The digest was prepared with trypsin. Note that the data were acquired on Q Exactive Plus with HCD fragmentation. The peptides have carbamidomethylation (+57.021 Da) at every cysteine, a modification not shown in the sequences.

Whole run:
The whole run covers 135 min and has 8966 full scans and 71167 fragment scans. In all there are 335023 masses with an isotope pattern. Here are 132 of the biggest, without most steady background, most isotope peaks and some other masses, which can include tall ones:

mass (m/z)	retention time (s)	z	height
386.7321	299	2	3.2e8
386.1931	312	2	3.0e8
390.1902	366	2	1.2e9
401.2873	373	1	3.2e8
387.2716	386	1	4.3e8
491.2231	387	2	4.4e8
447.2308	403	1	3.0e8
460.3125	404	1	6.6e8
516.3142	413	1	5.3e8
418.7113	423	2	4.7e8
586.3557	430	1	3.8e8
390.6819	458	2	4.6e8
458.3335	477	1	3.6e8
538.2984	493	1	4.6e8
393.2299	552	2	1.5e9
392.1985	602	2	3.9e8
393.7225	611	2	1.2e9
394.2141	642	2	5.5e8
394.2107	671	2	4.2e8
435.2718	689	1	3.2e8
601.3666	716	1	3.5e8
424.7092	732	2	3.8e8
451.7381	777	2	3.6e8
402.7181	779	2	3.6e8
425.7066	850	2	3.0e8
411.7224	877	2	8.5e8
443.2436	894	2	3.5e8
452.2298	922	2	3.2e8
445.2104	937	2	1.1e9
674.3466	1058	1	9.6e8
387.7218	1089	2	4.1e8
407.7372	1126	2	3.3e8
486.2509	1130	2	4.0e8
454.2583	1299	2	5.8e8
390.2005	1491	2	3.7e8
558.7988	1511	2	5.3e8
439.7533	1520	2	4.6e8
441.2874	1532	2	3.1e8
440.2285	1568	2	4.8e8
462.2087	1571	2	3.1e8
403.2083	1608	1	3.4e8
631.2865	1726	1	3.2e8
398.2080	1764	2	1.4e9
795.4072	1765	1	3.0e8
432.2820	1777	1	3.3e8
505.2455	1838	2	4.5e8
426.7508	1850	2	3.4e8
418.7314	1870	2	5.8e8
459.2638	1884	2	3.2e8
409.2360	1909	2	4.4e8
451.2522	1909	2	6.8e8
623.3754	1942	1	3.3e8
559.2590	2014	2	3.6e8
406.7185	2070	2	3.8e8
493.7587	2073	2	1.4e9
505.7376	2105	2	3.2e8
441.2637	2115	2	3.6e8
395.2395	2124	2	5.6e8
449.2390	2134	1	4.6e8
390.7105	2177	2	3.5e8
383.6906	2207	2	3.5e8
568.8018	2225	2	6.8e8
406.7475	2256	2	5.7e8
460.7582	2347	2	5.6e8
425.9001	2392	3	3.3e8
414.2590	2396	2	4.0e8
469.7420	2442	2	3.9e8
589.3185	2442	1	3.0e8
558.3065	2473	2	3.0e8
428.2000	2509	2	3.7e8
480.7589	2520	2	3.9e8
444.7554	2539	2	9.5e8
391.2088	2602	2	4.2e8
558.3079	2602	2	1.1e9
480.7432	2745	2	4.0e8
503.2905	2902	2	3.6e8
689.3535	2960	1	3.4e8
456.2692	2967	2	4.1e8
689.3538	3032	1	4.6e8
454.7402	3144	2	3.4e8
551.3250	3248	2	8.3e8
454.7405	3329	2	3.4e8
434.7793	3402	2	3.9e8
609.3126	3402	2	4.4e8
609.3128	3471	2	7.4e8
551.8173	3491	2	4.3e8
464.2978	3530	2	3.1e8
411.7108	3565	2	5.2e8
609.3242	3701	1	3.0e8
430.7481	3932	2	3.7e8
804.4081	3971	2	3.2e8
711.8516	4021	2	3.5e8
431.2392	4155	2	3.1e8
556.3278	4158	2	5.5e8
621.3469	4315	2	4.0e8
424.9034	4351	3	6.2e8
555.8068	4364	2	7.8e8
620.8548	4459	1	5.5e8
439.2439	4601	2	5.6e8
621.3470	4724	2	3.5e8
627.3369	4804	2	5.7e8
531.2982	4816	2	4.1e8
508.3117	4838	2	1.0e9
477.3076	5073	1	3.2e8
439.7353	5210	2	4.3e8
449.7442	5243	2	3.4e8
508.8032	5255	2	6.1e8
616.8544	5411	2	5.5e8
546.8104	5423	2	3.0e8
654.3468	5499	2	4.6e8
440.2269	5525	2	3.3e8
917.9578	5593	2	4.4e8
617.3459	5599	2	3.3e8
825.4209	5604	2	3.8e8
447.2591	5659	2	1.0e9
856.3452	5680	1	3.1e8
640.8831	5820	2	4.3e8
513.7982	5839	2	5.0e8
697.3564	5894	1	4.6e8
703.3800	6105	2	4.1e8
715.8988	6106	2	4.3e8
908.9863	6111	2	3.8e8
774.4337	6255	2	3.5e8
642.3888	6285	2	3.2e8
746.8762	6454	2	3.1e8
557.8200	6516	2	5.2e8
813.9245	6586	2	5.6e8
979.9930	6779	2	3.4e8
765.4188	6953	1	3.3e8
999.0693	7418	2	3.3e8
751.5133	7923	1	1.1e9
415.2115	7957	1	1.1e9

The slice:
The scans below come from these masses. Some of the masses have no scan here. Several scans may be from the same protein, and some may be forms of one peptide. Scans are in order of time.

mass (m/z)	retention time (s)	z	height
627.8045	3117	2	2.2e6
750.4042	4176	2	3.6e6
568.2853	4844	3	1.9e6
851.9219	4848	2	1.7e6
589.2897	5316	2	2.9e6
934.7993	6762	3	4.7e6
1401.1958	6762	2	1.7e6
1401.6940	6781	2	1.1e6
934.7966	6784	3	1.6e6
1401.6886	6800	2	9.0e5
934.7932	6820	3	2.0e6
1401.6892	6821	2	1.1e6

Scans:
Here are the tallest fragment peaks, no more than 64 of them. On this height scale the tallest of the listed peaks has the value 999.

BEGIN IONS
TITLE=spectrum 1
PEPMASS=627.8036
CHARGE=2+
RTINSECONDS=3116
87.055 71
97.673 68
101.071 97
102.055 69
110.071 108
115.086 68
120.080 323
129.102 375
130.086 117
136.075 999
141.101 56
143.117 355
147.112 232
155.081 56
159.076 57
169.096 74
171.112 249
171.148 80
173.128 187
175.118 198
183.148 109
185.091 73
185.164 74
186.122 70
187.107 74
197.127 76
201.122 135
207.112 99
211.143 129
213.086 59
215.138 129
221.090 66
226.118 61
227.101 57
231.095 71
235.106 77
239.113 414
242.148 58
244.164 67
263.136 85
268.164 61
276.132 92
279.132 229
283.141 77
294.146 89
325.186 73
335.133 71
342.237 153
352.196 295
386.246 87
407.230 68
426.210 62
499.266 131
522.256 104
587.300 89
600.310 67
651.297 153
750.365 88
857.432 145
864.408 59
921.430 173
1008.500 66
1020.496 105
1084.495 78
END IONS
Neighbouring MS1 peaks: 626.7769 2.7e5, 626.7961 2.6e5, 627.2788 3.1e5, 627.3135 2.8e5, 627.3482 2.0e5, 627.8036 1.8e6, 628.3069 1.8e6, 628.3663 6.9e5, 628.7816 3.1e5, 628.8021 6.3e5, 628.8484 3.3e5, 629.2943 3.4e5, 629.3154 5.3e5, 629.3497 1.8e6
Candidate peptides:
  VAYGNVEDLM[Oxidation]K (99%)
Assigned peaks: 147.11 -> y1 +K | 294.15 -> y2 +M[Oxidation] | 407.23 -> y3 +L | 522.26 -> y4 +D | 651.30 -> y5 +E | 750.37 -> y6 +V | 864.41 -> y7 +N | 921.43 -> y8 +G | 1084.50 -> y9 +Y | 171.11 -> b2 +VA | 129.10 -> y1-H2O | 130.09 -> y1-NH3 | 587.30 -> y5-CH4SO | 857.43 -> y8-CH4SO | 1020.50 -> y9-CH4SO | 143.12 -> a2 | 335.13 -> int YGN | 87.06 -> imm(N) | 102.06 -> imm(E) | 136.08 -> imm(Y)

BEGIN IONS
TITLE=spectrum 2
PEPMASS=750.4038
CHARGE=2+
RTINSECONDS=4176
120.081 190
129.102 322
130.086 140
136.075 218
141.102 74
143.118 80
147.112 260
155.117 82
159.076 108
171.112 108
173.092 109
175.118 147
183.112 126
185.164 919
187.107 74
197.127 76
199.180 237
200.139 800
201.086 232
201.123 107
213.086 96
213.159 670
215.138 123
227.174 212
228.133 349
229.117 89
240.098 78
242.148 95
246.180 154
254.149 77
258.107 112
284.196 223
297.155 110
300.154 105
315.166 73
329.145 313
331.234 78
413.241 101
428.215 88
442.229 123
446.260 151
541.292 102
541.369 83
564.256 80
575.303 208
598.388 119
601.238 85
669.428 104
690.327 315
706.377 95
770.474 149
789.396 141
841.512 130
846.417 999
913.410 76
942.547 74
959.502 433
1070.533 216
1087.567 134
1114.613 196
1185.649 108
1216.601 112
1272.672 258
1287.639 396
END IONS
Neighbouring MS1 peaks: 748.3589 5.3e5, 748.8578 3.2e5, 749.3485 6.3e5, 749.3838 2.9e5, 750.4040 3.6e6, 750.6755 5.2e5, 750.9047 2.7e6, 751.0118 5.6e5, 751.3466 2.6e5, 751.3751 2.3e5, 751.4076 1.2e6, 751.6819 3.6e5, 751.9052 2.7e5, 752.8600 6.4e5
Candidate peptides:
  IVAEQLGVN[Deamidated]EAEVK (99%)
Assigned peaks: 147.11 -> y1 +K | 246.18 -> y2 +V | 446.26 -> y4 +AE | 575.30 -> y5 +E | 690.33 -> y6 +N[Deamidated] | 789.40 -> y7 +V | 846.42 -> y8 +G | 959.50 -> y9 +L | 1087.57 -> y10 +Q | 1216.60 -> y11 +E | 1287.64 -> y12 +A | 213.16 -> b2 +IV | 284.20 -> b3 +A | 413.24 -> b4 +E | 541.29 -> b5 +Q | 129.10 -> y1-H2O | 130.09 -> y1-NH3 | 1070.53 -> y10-NH3 | 185.16 -> a2 | 143.12 -> int VA-CO | 171.11 -> int VA | 173.09 -> int AE-CO | 201.09 -> int AE | 201.12 -> int EV-CO | 229.12 -> int EV | 240.10 -> int EQ-H2O | 242.15 -> int QL | 258.11 -> int EQ | 300.15 -> int VAE | 329.15 -> int AEQ | 428.22 -> int VAEQ | 442.23 -> int AEQL

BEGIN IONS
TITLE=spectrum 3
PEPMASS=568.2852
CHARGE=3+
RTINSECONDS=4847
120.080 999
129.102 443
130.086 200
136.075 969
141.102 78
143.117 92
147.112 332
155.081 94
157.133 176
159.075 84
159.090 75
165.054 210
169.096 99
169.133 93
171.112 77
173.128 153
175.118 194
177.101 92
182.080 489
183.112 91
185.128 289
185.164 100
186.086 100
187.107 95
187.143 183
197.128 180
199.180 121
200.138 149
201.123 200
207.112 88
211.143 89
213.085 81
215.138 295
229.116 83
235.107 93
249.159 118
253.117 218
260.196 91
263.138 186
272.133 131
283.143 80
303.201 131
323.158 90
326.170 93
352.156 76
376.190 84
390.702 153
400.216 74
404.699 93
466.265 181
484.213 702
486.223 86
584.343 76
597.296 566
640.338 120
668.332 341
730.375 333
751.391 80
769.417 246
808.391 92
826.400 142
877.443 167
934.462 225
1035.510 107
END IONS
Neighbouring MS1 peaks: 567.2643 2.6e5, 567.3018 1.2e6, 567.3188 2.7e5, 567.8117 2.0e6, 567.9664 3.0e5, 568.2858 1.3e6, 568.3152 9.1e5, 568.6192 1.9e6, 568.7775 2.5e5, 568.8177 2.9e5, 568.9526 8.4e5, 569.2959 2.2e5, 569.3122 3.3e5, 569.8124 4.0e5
Candidate peptides:
  RDPDLATGFYTYGVK (99%)
Assigned peaks: 147.11 -> y1 +K | 303.20 -> y3 +GV | 466.27 -> y4 +Y | 730.38 -> y6 +YT | 877.44 -> y7 +F | 934.46 -> y8 +G | 1035.51 -> y9 +T | 272.13 -> b2 +RD | 484.21 -> b4 +PD | 597.30 -> b5 +L | 668.33 -> b6 +A | 826.40 -> b8 +TG | 129.10 -> y1-H2O | 130.09 -> y1-NH3 | 352.16 -> b3-NH3 | 376.19 -> b7-H2O(2+) | 808.39 -> b8-H2O | 404.70 -> b8-H2O(2+) | 640.34 -> a6 | 157.13 -> int LA-CO | 159.08 -> int TG | 185.13 -> int LA | 201.12 -> int DL-CO | 213.09 -> int DP | 229.12 -> int DL | 326.17 -> int PDL | 120.08 -> imm(F) | 136.08 -> imm(Y)

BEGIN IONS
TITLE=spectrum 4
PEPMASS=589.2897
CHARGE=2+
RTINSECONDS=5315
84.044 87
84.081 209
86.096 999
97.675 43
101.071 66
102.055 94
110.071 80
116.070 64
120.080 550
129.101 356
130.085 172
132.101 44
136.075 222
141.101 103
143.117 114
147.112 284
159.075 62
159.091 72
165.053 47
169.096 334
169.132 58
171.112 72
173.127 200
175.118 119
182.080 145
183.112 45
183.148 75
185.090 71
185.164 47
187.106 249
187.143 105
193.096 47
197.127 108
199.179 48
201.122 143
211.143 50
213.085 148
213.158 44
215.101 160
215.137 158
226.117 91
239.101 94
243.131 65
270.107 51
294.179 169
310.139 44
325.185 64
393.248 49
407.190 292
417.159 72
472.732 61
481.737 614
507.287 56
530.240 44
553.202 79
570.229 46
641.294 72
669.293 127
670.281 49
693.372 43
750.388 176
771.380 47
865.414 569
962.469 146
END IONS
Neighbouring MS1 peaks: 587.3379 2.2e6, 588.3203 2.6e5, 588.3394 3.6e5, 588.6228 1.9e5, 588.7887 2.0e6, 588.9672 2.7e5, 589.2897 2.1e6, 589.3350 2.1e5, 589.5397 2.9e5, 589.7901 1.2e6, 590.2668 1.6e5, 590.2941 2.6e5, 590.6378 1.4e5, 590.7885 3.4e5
Candidate peptides:
  TGEEIQIPAGY (95%)
Assigned peaks: 182.08 -> y1 +Y | 239.10 -> y2 +G | 310.14 -> y3 +A | 407.19 -> y4 +P | 159.08 -> b2 +TG | 417.16 -> b4 +EE | 530.24 -> b5 +I | 771.38 -> b7 +QI | 270.11 -> b3-H2O | 226.12 -> int PAG | 84.04 -> imm(E-H2O) | 86.10 -> imm(L/I) | 101.07 -> imm(Q) | 102.06 -> imm(E) | 136.08 -> imm(Y)

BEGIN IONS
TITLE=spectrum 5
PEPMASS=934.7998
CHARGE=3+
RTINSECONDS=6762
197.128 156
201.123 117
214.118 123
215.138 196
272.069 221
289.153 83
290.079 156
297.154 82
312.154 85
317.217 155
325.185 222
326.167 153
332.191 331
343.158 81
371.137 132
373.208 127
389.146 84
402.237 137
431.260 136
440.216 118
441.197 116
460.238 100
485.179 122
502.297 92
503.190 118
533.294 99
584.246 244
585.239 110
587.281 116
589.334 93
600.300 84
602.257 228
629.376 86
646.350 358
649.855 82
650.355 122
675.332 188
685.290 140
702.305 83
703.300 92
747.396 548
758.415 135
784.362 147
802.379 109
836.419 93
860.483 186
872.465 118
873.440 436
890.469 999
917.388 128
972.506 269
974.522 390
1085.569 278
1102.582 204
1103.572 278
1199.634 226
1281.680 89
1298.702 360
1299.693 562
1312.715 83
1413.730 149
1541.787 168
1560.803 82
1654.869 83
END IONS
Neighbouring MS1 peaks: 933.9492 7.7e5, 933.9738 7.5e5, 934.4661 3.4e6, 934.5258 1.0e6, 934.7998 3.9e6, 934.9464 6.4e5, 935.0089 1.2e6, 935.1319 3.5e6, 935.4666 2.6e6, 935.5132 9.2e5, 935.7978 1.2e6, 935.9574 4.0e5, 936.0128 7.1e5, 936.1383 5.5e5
Candidate peptides:
  ECVNVTVDPVQFNPVQ[Deamidated]NLTGSAVGQK at M+1 (60%)
  ECVNVTVDPVQ[Deamidated]FNPVQNLTGSAVGQK at M+1 (25%)
  ECVNVTVDPVQ[Deamidated]FN[Deamidated]PVQNLTGSAVGQK (5%)
Assigned peaks, assuming the first: 332.19 -> y3 +GQK | 431.26 -> y4 +V | 502.30 -> y5 +A | 589.33 -> y6 +S | 646.35 -> y7 +G | 747.40 -> y8 +T | 860.48 -> y9 +L | 974.52 -> y10 +N | 1103.57 -> y11 +Q[Deamidated] | 1299.69 -> y13 +PV | 650.36 -> y13(2+) | 1413.73 -> y14 +N | 1560.80 -> y15 +F | 290.08 -> b2 +EC | 389.15 -> b3 +V | 503.19 -> b4 +N | 602.26 -> b5 +V | 703.30 -> b6 +T | 802.38 -> b7 +V | 917.39 -> b8 +D | 1085.57 -> y11-H2O | 1281.68 -> y13-H2O | 836.42 -> y16-NH3(2+) | 272.07 -> b2-H2O | 371.14 -> b3-H2O | 485.18 -> b4-H2O | 584.25 -> b5-H2O | 585.24 -> b5-NH3 | 685.29 -> b6-H2O | 784.36 -> b7-H2O | 197.13 -> int PV | 201.12 -> int VT | 214.12 -> int VN | 215.14 -> int LT | 312.15 -> int VDP | 325.19 -> int PVQ | 326.17 -> int PVQ[Deamidated] | 343.16 -> int VQ[Deamidated]N | 440.22 -> int DPVQ

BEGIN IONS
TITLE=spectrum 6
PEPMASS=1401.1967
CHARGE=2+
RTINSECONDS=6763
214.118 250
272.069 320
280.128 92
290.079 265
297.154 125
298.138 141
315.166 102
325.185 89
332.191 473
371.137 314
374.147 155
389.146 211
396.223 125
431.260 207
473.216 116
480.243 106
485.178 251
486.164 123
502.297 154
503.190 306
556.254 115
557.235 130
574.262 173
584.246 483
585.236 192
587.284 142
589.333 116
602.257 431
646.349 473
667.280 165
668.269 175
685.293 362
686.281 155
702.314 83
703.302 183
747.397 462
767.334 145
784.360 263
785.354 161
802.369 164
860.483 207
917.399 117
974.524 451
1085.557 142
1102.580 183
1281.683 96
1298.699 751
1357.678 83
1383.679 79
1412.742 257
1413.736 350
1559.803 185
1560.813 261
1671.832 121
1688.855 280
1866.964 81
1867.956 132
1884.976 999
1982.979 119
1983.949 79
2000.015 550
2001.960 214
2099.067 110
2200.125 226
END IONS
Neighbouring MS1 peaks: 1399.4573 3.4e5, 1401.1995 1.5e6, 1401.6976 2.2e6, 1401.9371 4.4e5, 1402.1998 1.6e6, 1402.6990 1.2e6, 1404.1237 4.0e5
Candidate peptides:
  ECVNVTVDPVQFN[Deamidated]PVQNLTGSAVGQK (55%)
  ECVNVTVDPVQ[Deamidated]FNPVQNLTGSAVGQK (45%)
The peaks do not settle the modification site.
Assigned peaks, assuming the first: 332.19 -> y3 +GQK | 431.26 -> y4 +V | 502.30 -> y5 +A | 589.33 -> y6 +S | 646.35 -> y7 +G | 747.40 -> y8 +T | 860.48 -> y9 +L | 974.52 -> y10 +N | 1102.58 -> y11 +Q | 1298.70 -> y13 +PV | 1413.74 -> y14 +N[Deamidated] | 1688.86 -> y16 +QF | 1884.98 -> y18 +PV | 2000.02 -> y19 +D | 2099.07 -> y20 +V | 2200.13 -> y21 +T | 290.08 -> b2 +EC | 389.15 -> b3 +V | 503.19 -> b4 +N | 602.26 -> b5 +V | 703.30 -> b6 +T | 802.37 -> b7 +V | 917.40 -> b8 +D | 315.17 -> y3-NH3 | 1085.56 -> y11-NH3 | 1281.68 -> y13-NH3 | 1671.83 -> y16-NH3 | 1866.96 -> y18-H2O | 1867.96 -> y18-NH3 | 1982.98 -> y19-NH3 | 272.07 -> b2-H2O | 371.14 -> b3-H2O | 485.18 -> b4-H2O | 486.16 -> b4-NH3 | 584.25 -> b5-H2O | 585.24 -> b5-NH3 | 685.29 -> b6-H2O | 686.28 -> b6-NH3 | 784.36 -> b7-H2O | 785.35 -> b7-NH3 | 574.26 -> a5 | 214.12 -> int VN | 325.19 -> int PVQ | 374.15 -> int CVN | 473.22 -> int CVNV | 587.28 -> int PVQFN[Deamidated]

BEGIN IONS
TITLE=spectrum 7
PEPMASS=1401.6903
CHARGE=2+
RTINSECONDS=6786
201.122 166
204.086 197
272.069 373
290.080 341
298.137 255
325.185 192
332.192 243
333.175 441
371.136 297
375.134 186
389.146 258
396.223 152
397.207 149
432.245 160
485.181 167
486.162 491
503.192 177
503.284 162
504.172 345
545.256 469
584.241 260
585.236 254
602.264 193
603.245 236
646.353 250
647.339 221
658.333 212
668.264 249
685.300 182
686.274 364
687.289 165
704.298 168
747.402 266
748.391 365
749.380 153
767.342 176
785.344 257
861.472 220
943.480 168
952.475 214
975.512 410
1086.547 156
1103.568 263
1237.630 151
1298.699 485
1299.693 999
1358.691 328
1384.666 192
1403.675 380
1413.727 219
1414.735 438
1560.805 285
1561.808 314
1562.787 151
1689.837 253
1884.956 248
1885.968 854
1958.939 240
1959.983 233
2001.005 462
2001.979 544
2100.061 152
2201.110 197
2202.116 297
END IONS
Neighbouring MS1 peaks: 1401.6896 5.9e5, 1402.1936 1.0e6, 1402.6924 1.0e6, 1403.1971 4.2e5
Candidate peptides:
  ECVNVTVDPVQ[Deamidated]FNPVQNLTGSAVGQ[Deamidated]K (75%)
  ECVNVTVDPVQFN[Deamidated]PVQNLTGSAVGQ[Deamidated]K (20%)
The peaks do not settle the modification site.
Assigned peaks, assuming the first: 333.18 -> y3 +GQ[Deamidated]K | 432.25 -> y4 +V | 503.28 -> y5 +A | 647.34 -> y7 +GS | 748.39 -> y8 +T | 861.47 -> y9 +L | 975.51 -> y10 +N | 1103.57 -> y11 +Q | 1299.69 -> y13 +PV | 1413.73 -> y14 +N | 1560.81 -> y15 +F | 1689.84 -> y16 +Q[Deamidated] | 1885.97 -> y18 +PV | 943.48 -> y18(2+) | 2001.01 -> y19 +D | 2100.06 -> y20 +V | 2201.11 -> y21 +T | 290.08 -> b2 +EC | 389.15 -> b3 +V | 503.19 -> b4 +N | 602.26 -> b5 +V | 1086.55 -> y11-NH3 | 272.07 -> b2-H2O | 371.14 -> b3-H2O | 485.18 -> b4-H2O | 486.16 -> b4-NH3 | 584.24 -> b5-H2O | 585.24 -> b5-NH3 | 685.30 -> b6-H2O | 686.27 -> b6-NH3 | 785.34 -> b7-NH3 | 201.12 -> int VT | 325.19 -> int PVQ | 1561.81 -> y15 iso1 | 2202.12 -> y21 iso1

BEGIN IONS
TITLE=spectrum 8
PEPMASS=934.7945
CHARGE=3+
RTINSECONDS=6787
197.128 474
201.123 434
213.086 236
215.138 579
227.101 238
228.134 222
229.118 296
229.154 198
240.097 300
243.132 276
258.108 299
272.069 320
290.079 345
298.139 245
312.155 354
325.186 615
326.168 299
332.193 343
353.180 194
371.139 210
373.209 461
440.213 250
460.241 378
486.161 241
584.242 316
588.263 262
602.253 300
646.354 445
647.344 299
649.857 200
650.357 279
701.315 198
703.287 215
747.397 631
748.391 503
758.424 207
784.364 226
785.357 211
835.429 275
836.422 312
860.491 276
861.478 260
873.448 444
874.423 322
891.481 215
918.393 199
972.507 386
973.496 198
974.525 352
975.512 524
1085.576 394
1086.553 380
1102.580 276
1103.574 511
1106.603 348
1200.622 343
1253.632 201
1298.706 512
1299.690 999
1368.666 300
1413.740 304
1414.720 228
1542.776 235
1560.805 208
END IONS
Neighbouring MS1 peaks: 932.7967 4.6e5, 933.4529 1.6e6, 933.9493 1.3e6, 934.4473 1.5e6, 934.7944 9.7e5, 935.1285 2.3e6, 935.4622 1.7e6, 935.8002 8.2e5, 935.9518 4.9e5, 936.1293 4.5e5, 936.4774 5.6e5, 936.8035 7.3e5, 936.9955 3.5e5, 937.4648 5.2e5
Candidate peptides:
  ECVNVTVDPVQFNPVQN[Deamidated]LTGSAVGQK at M+1 (35%)
  ECVN[Deamidated]VTVDPVQFNPVQN[Deamidated]LTGSAVGQK (15%)
  ECVN[Deamidated]VTVDPVQFN[Deamidated]PVQNLTGSAVGQK (10%)
  ECVNVTVDPVQ[Deamidated]FNPVQN[Deamidated]LTGSAVGQK (5%)
Assigned peaks, assuming the first: 332.19 -> y3 +GQK | 646.35 -> y7 | 747.40 -> y8 +T | 860.49 -> y9 +L | 975.51 -> y10 +N[Deamidated] | 1103.57 -> y11 +Q | 1299.69 -> y13 +PV | 650.36 -> y13(2+) | 1413.74 -> y14 +N | 1560.81 -> y15 +F | 290.08 -> b2 +EC | 602.25 -> b5 +VNV | 1085.58 -> y11-H2O | 1086.55 -> y11-NH3 | 1542.78 -> y15-H2O | 836.42 -> y16-NH3(2+) | 272.07 -> b2-H2O | 371.14 -> b3-H2O | 486.16 -> b4-NH3 | 584.24 -> b5-H2O | 784.36 -> b7-H2O | 785.36 -> b7-NH3 | 228.13 -> int AVG | 312.16 -> int VDP | 325.19 -> int PVQ | 440.21 -> int DPVQ

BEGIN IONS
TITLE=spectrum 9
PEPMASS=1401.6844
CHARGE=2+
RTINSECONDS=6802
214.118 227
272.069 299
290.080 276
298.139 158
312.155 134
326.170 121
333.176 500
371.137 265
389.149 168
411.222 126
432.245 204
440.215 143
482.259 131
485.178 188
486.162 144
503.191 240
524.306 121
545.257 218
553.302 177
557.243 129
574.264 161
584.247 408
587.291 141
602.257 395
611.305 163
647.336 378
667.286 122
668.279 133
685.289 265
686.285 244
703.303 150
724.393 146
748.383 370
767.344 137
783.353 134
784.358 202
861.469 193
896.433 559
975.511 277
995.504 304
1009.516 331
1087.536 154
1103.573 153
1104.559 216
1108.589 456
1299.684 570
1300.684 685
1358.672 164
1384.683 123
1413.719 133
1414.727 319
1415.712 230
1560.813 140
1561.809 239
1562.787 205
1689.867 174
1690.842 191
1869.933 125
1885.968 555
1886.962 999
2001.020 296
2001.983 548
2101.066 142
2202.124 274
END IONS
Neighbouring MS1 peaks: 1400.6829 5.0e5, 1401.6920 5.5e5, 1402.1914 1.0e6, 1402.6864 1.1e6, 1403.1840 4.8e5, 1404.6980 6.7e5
Candidate peptides:
  ECVNVTVDPVQ[Deamidated]FNPVQNLTGSAVGQ[Deamidated]K (40%)
  ECVNVTVDPVQFN[Deamidated]PVQNLTGSAVGQ[Deamidated]K (30%)
  ECVNVTVDPVQFNPVQ[Deamidated]NLTGSAVGQ[Deamidated]K (20%)
The peaks do not settle the modification site.
Assigned peaks, assuming the first: 333.18 -> y3 +GQ[Deamidated]K | 432.25 -> y4 +V | 647.34 -> y7 +GSA | 748.38 -> y8 +T | 861.47 -> y9 +L | 975.51 -> y10 +N | 1103.57 -> y11 +Q | 1299.68 -> y13 +PV | 1413.72 -> y14 +N | 1560.81 -> y15 +F | 1689.87 -> y16 +Q[Deamidated] | 1885.97 -> y18 +PV | 290.08 -> b2 +EC | 389.15 -> b3 +V | 503.19 -> b4 +N | 602.26 -> b5 +V | 703.30 -> b6 +T | 272.07 -> b2-H2O | 371.14 -> b3-H2O | 485.18 -> b4-H2O | 486.16 -> b4-NH3 | 584.25 -> b5-H2O | 685.29 -> b6-H2O | 686.29 -> b6-NH3 | 784.36 -> b7-H2O | 574.26 -> a5 | 214.12 -> int VN | 312.16 -> int VDP | 326.17 -> int PVQ[Deamidated] | 411.22 -> int VDPV | 1300.68 -> y13 iso1 | 1561.81 -> y15 iso1 | 1886.96 -> y18 iso1

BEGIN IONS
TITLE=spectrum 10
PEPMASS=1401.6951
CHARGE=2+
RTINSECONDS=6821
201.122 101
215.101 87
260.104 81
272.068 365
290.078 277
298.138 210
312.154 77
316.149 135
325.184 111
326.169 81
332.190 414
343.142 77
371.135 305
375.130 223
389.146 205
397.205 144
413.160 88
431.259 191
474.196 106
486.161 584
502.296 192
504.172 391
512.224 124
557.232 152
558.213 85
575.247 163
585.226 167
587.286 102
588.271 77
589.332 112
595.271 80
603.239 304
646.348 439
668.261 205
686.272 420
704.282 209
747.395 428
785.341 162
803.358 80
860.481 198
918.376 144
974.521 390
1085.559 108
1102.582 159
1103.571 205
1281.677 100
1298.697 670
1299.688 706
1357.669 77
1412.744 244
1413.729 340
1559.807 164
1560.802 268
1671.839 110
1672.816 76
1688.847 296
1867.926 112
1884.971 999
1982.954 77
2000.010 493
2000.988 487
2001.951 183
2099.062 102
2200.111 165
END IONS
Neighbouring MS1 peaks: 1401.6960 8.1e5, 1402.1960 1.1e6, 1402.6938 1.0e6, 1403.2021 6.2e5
Candidate peptides:
  ECVN[Deamidated]VTVDPVQ[Deamidated]FNPVQNLTGSAVGQK (40%)
  ECVN[Deamidated]VTVDPVQFN[Deamidated]PVQNLTGSAVGQK (40%)
  ECVN[Deamidated]VTVDPVQFNPVQ[Deamidated]NLTGSAVGQK (5%)
The peaks do not settle the modification site.
Assigned peaks, assuming the first: 332.19 -> y3 +GQK | 431.26 -> y4 +V | 502.30 -> y5 +A | 589.33 -> y6 +S | 646.35 -> y7 +G | 747.40 -> y8 +T | 860.48 -> y9 +L | 974.52 -> y10 +N | 1102.58 -> y11 +Q | 1298.70 -> y13 +PV | 1412.74 -> y14 +N | 1559.81 -> y15 +F | 1688.85 -> y16 +Q[Deamidated] | 1884.97 -> y18 +PV | 2000.01 -> y19 +D | 2099.06 -> y20 +V | 2200.11 -> y21 +T | 290.08 -> b2 +EC | 389.15 -> b3 +V | 504.17 -> b4 +N[Deamidated] | 603.24 -> b5 +V | 704.28 -> b6 +T | 803.36 -> b7 +V | 918.38 -> b8 +D | 1085.56 -> y11-NH3 | 1281.68 -> y13-NH3 | 1671.84 -> y16-NH3 | 1867.93 -> y18-NH3 | 1982.95 -> y19-NH3 | 272.07 -> b2-H2O | 371.14 -> b3-H2O | 486.16 -> b4-H2O | 585.23 -> b5-H2O | 686.27 -> b6-H2O | 785.34 -> b7-H2O | 575.25 -> a5 | 201.12 -> int VT | 215.10 -> int VN[Deamidated] | 260.10 -> int CV | 298.14 -> int N[Deamidated]VT-H2O | 312.15 -> int VDP | 316.15 -> int N[Deamidated]VT | 325.18 -> int PVQ | 326.17 -> int PVQ[Deamidated] | 375.13 -> int CVN[Deamidated] | 474.20 -> int CVN[Deamidated]V | 1560.80 -> y15 iso1

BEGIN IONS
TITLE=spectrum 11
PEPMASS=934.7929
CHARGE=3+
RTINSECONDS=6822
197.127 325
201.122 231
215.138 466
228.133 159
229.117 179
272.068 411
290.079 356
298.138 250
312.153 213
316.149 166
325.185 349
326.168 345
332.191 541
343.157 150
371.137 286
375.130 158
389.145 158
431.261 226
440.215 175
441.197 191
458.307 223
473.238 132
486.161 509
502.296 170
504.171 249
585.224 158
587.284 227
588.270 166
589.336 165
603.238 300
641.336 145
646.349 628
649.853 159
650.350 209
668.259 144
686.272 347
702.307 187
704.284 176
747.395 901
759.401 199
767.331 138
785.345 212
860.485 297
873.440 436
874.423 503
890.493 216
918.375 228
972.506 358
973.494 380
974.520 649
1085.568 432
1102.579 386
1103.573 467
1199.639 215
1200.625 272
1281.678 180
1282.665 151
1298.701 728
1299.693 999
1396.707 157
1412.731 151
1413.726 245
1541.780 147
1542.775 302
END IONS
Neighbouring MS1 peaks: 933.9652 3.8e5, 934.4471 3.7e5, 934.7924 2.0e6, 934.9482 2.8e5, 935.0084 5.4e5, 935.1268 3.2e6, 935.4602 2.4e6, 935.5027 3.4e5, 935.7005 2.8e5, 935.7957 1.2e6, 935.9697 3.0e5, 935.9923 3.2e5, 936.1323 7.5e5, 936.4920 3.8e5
Candidate peptides:
  ECVN[Deamidated]VTVDPVQFN[Deamidated]PVQNLTGSAVGQK (70%)
  ECVN[Deamidated]VTVDPVQ[Deamidated]FNPVQNLTGSAVGQK (15%)
  ECVN[Deamidated]VTVDPVQFNPVQNLTGSAVGQK at M+1 (10%)
Assigned peaks, assuming the first: 332.19 -> y3 +GQK | 431.26 -> y4 +V | 502.30 -> y5 +A | 646.35 -> y7 +GS | 747.40 -> y8 +T | 860.49 -> y9 +L | 974.52 -> y10 +N | 1102.58 -> y11 +Q | 1298.70 -> y13 +PV | 649.85 -> y13(2+) | 1413.73 -> y14 +N[Deamidated] | 290.08 -> b2 +EC | 389.15 -> b3 +V | 504.17 -> b4 +N[Deamidated] | 603.24 -> b5 +V | 704.28 -> b6 +T | 918.38 -> b8 +VD | 1281.68 -> y13-NH3 | 641.34 -> y13-NH3(2+) | 1396.71 -> y14-NH3 | 1542.78 -> y15-H2O | 272.07 -> b2-H2O | 371.14 -> b3-H2O | 486.16 -> b4-H2O | 585.22 -> b5-H2O | 686.27 -> b6-H2O | 785.35 -> b7-H2O | 197.13 -> int PV | 201.12 -> int VT | 215.14 -> int LT | 228.13 -> int VQ | 298.14 -> int N[Deamidated]VT-H2O | 312.15 -> int VDP | 316.15 -> int N[Deamidated]VT | 325.19 -> int PVQ | 375.13 -> int CVN[Deamidated] | 440.22 -> int DPVQ | 650.35 -> y13(2+) iso1 | 1103.57 -> y11 iso1 | 1299.69 -> y13 iso1

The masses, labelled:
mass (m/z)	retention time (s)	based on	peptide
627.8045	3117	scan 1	VAYGNVEDLM[Oxidation]K
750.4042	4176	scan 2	IVAEQLGVN[Deamidated]EAEVK
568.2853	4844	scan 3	RDPDLATGFYTYGVK
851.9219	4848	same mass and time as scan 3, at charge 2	RDPDLATGFYTYGVK
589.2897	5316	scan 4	TGEEIQIPAGY
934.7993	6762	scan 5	ECVNVTVDPVQFNPVQ[Deamidated]NLTGSAVGQK at M+1 (modification uncertain)
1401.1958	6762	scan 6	ECVNVTVDPVQFN[Deamidated]PVQNLTGSAVGQK (site uncertain)
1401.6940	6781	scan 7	ECVNVTVDPVQ[Deamidated]FNPVQNLTGSAVGQ[Deamidated]K (site uncertain)
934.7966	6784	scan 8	ECVNVTVDPVQFNPVQN[Deamidated]LTGSAVGQK at M+1 (only a guess)
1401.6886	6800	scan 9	ECVNVTVDPVQ[Deamidated]FNPVQNLTGSAVGQ[Deamidated]K (site uncertain)
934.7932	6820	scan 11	ECVN[Deamidated]VTVDPVQFN[Deamidated]PVQNLTGSAVGQK (modification uncertain)
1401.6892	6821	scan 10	ECVN[Deamidated]VTVDPVQ[Deamidated]FNPVQNLTGSAVGQK (site uncertain)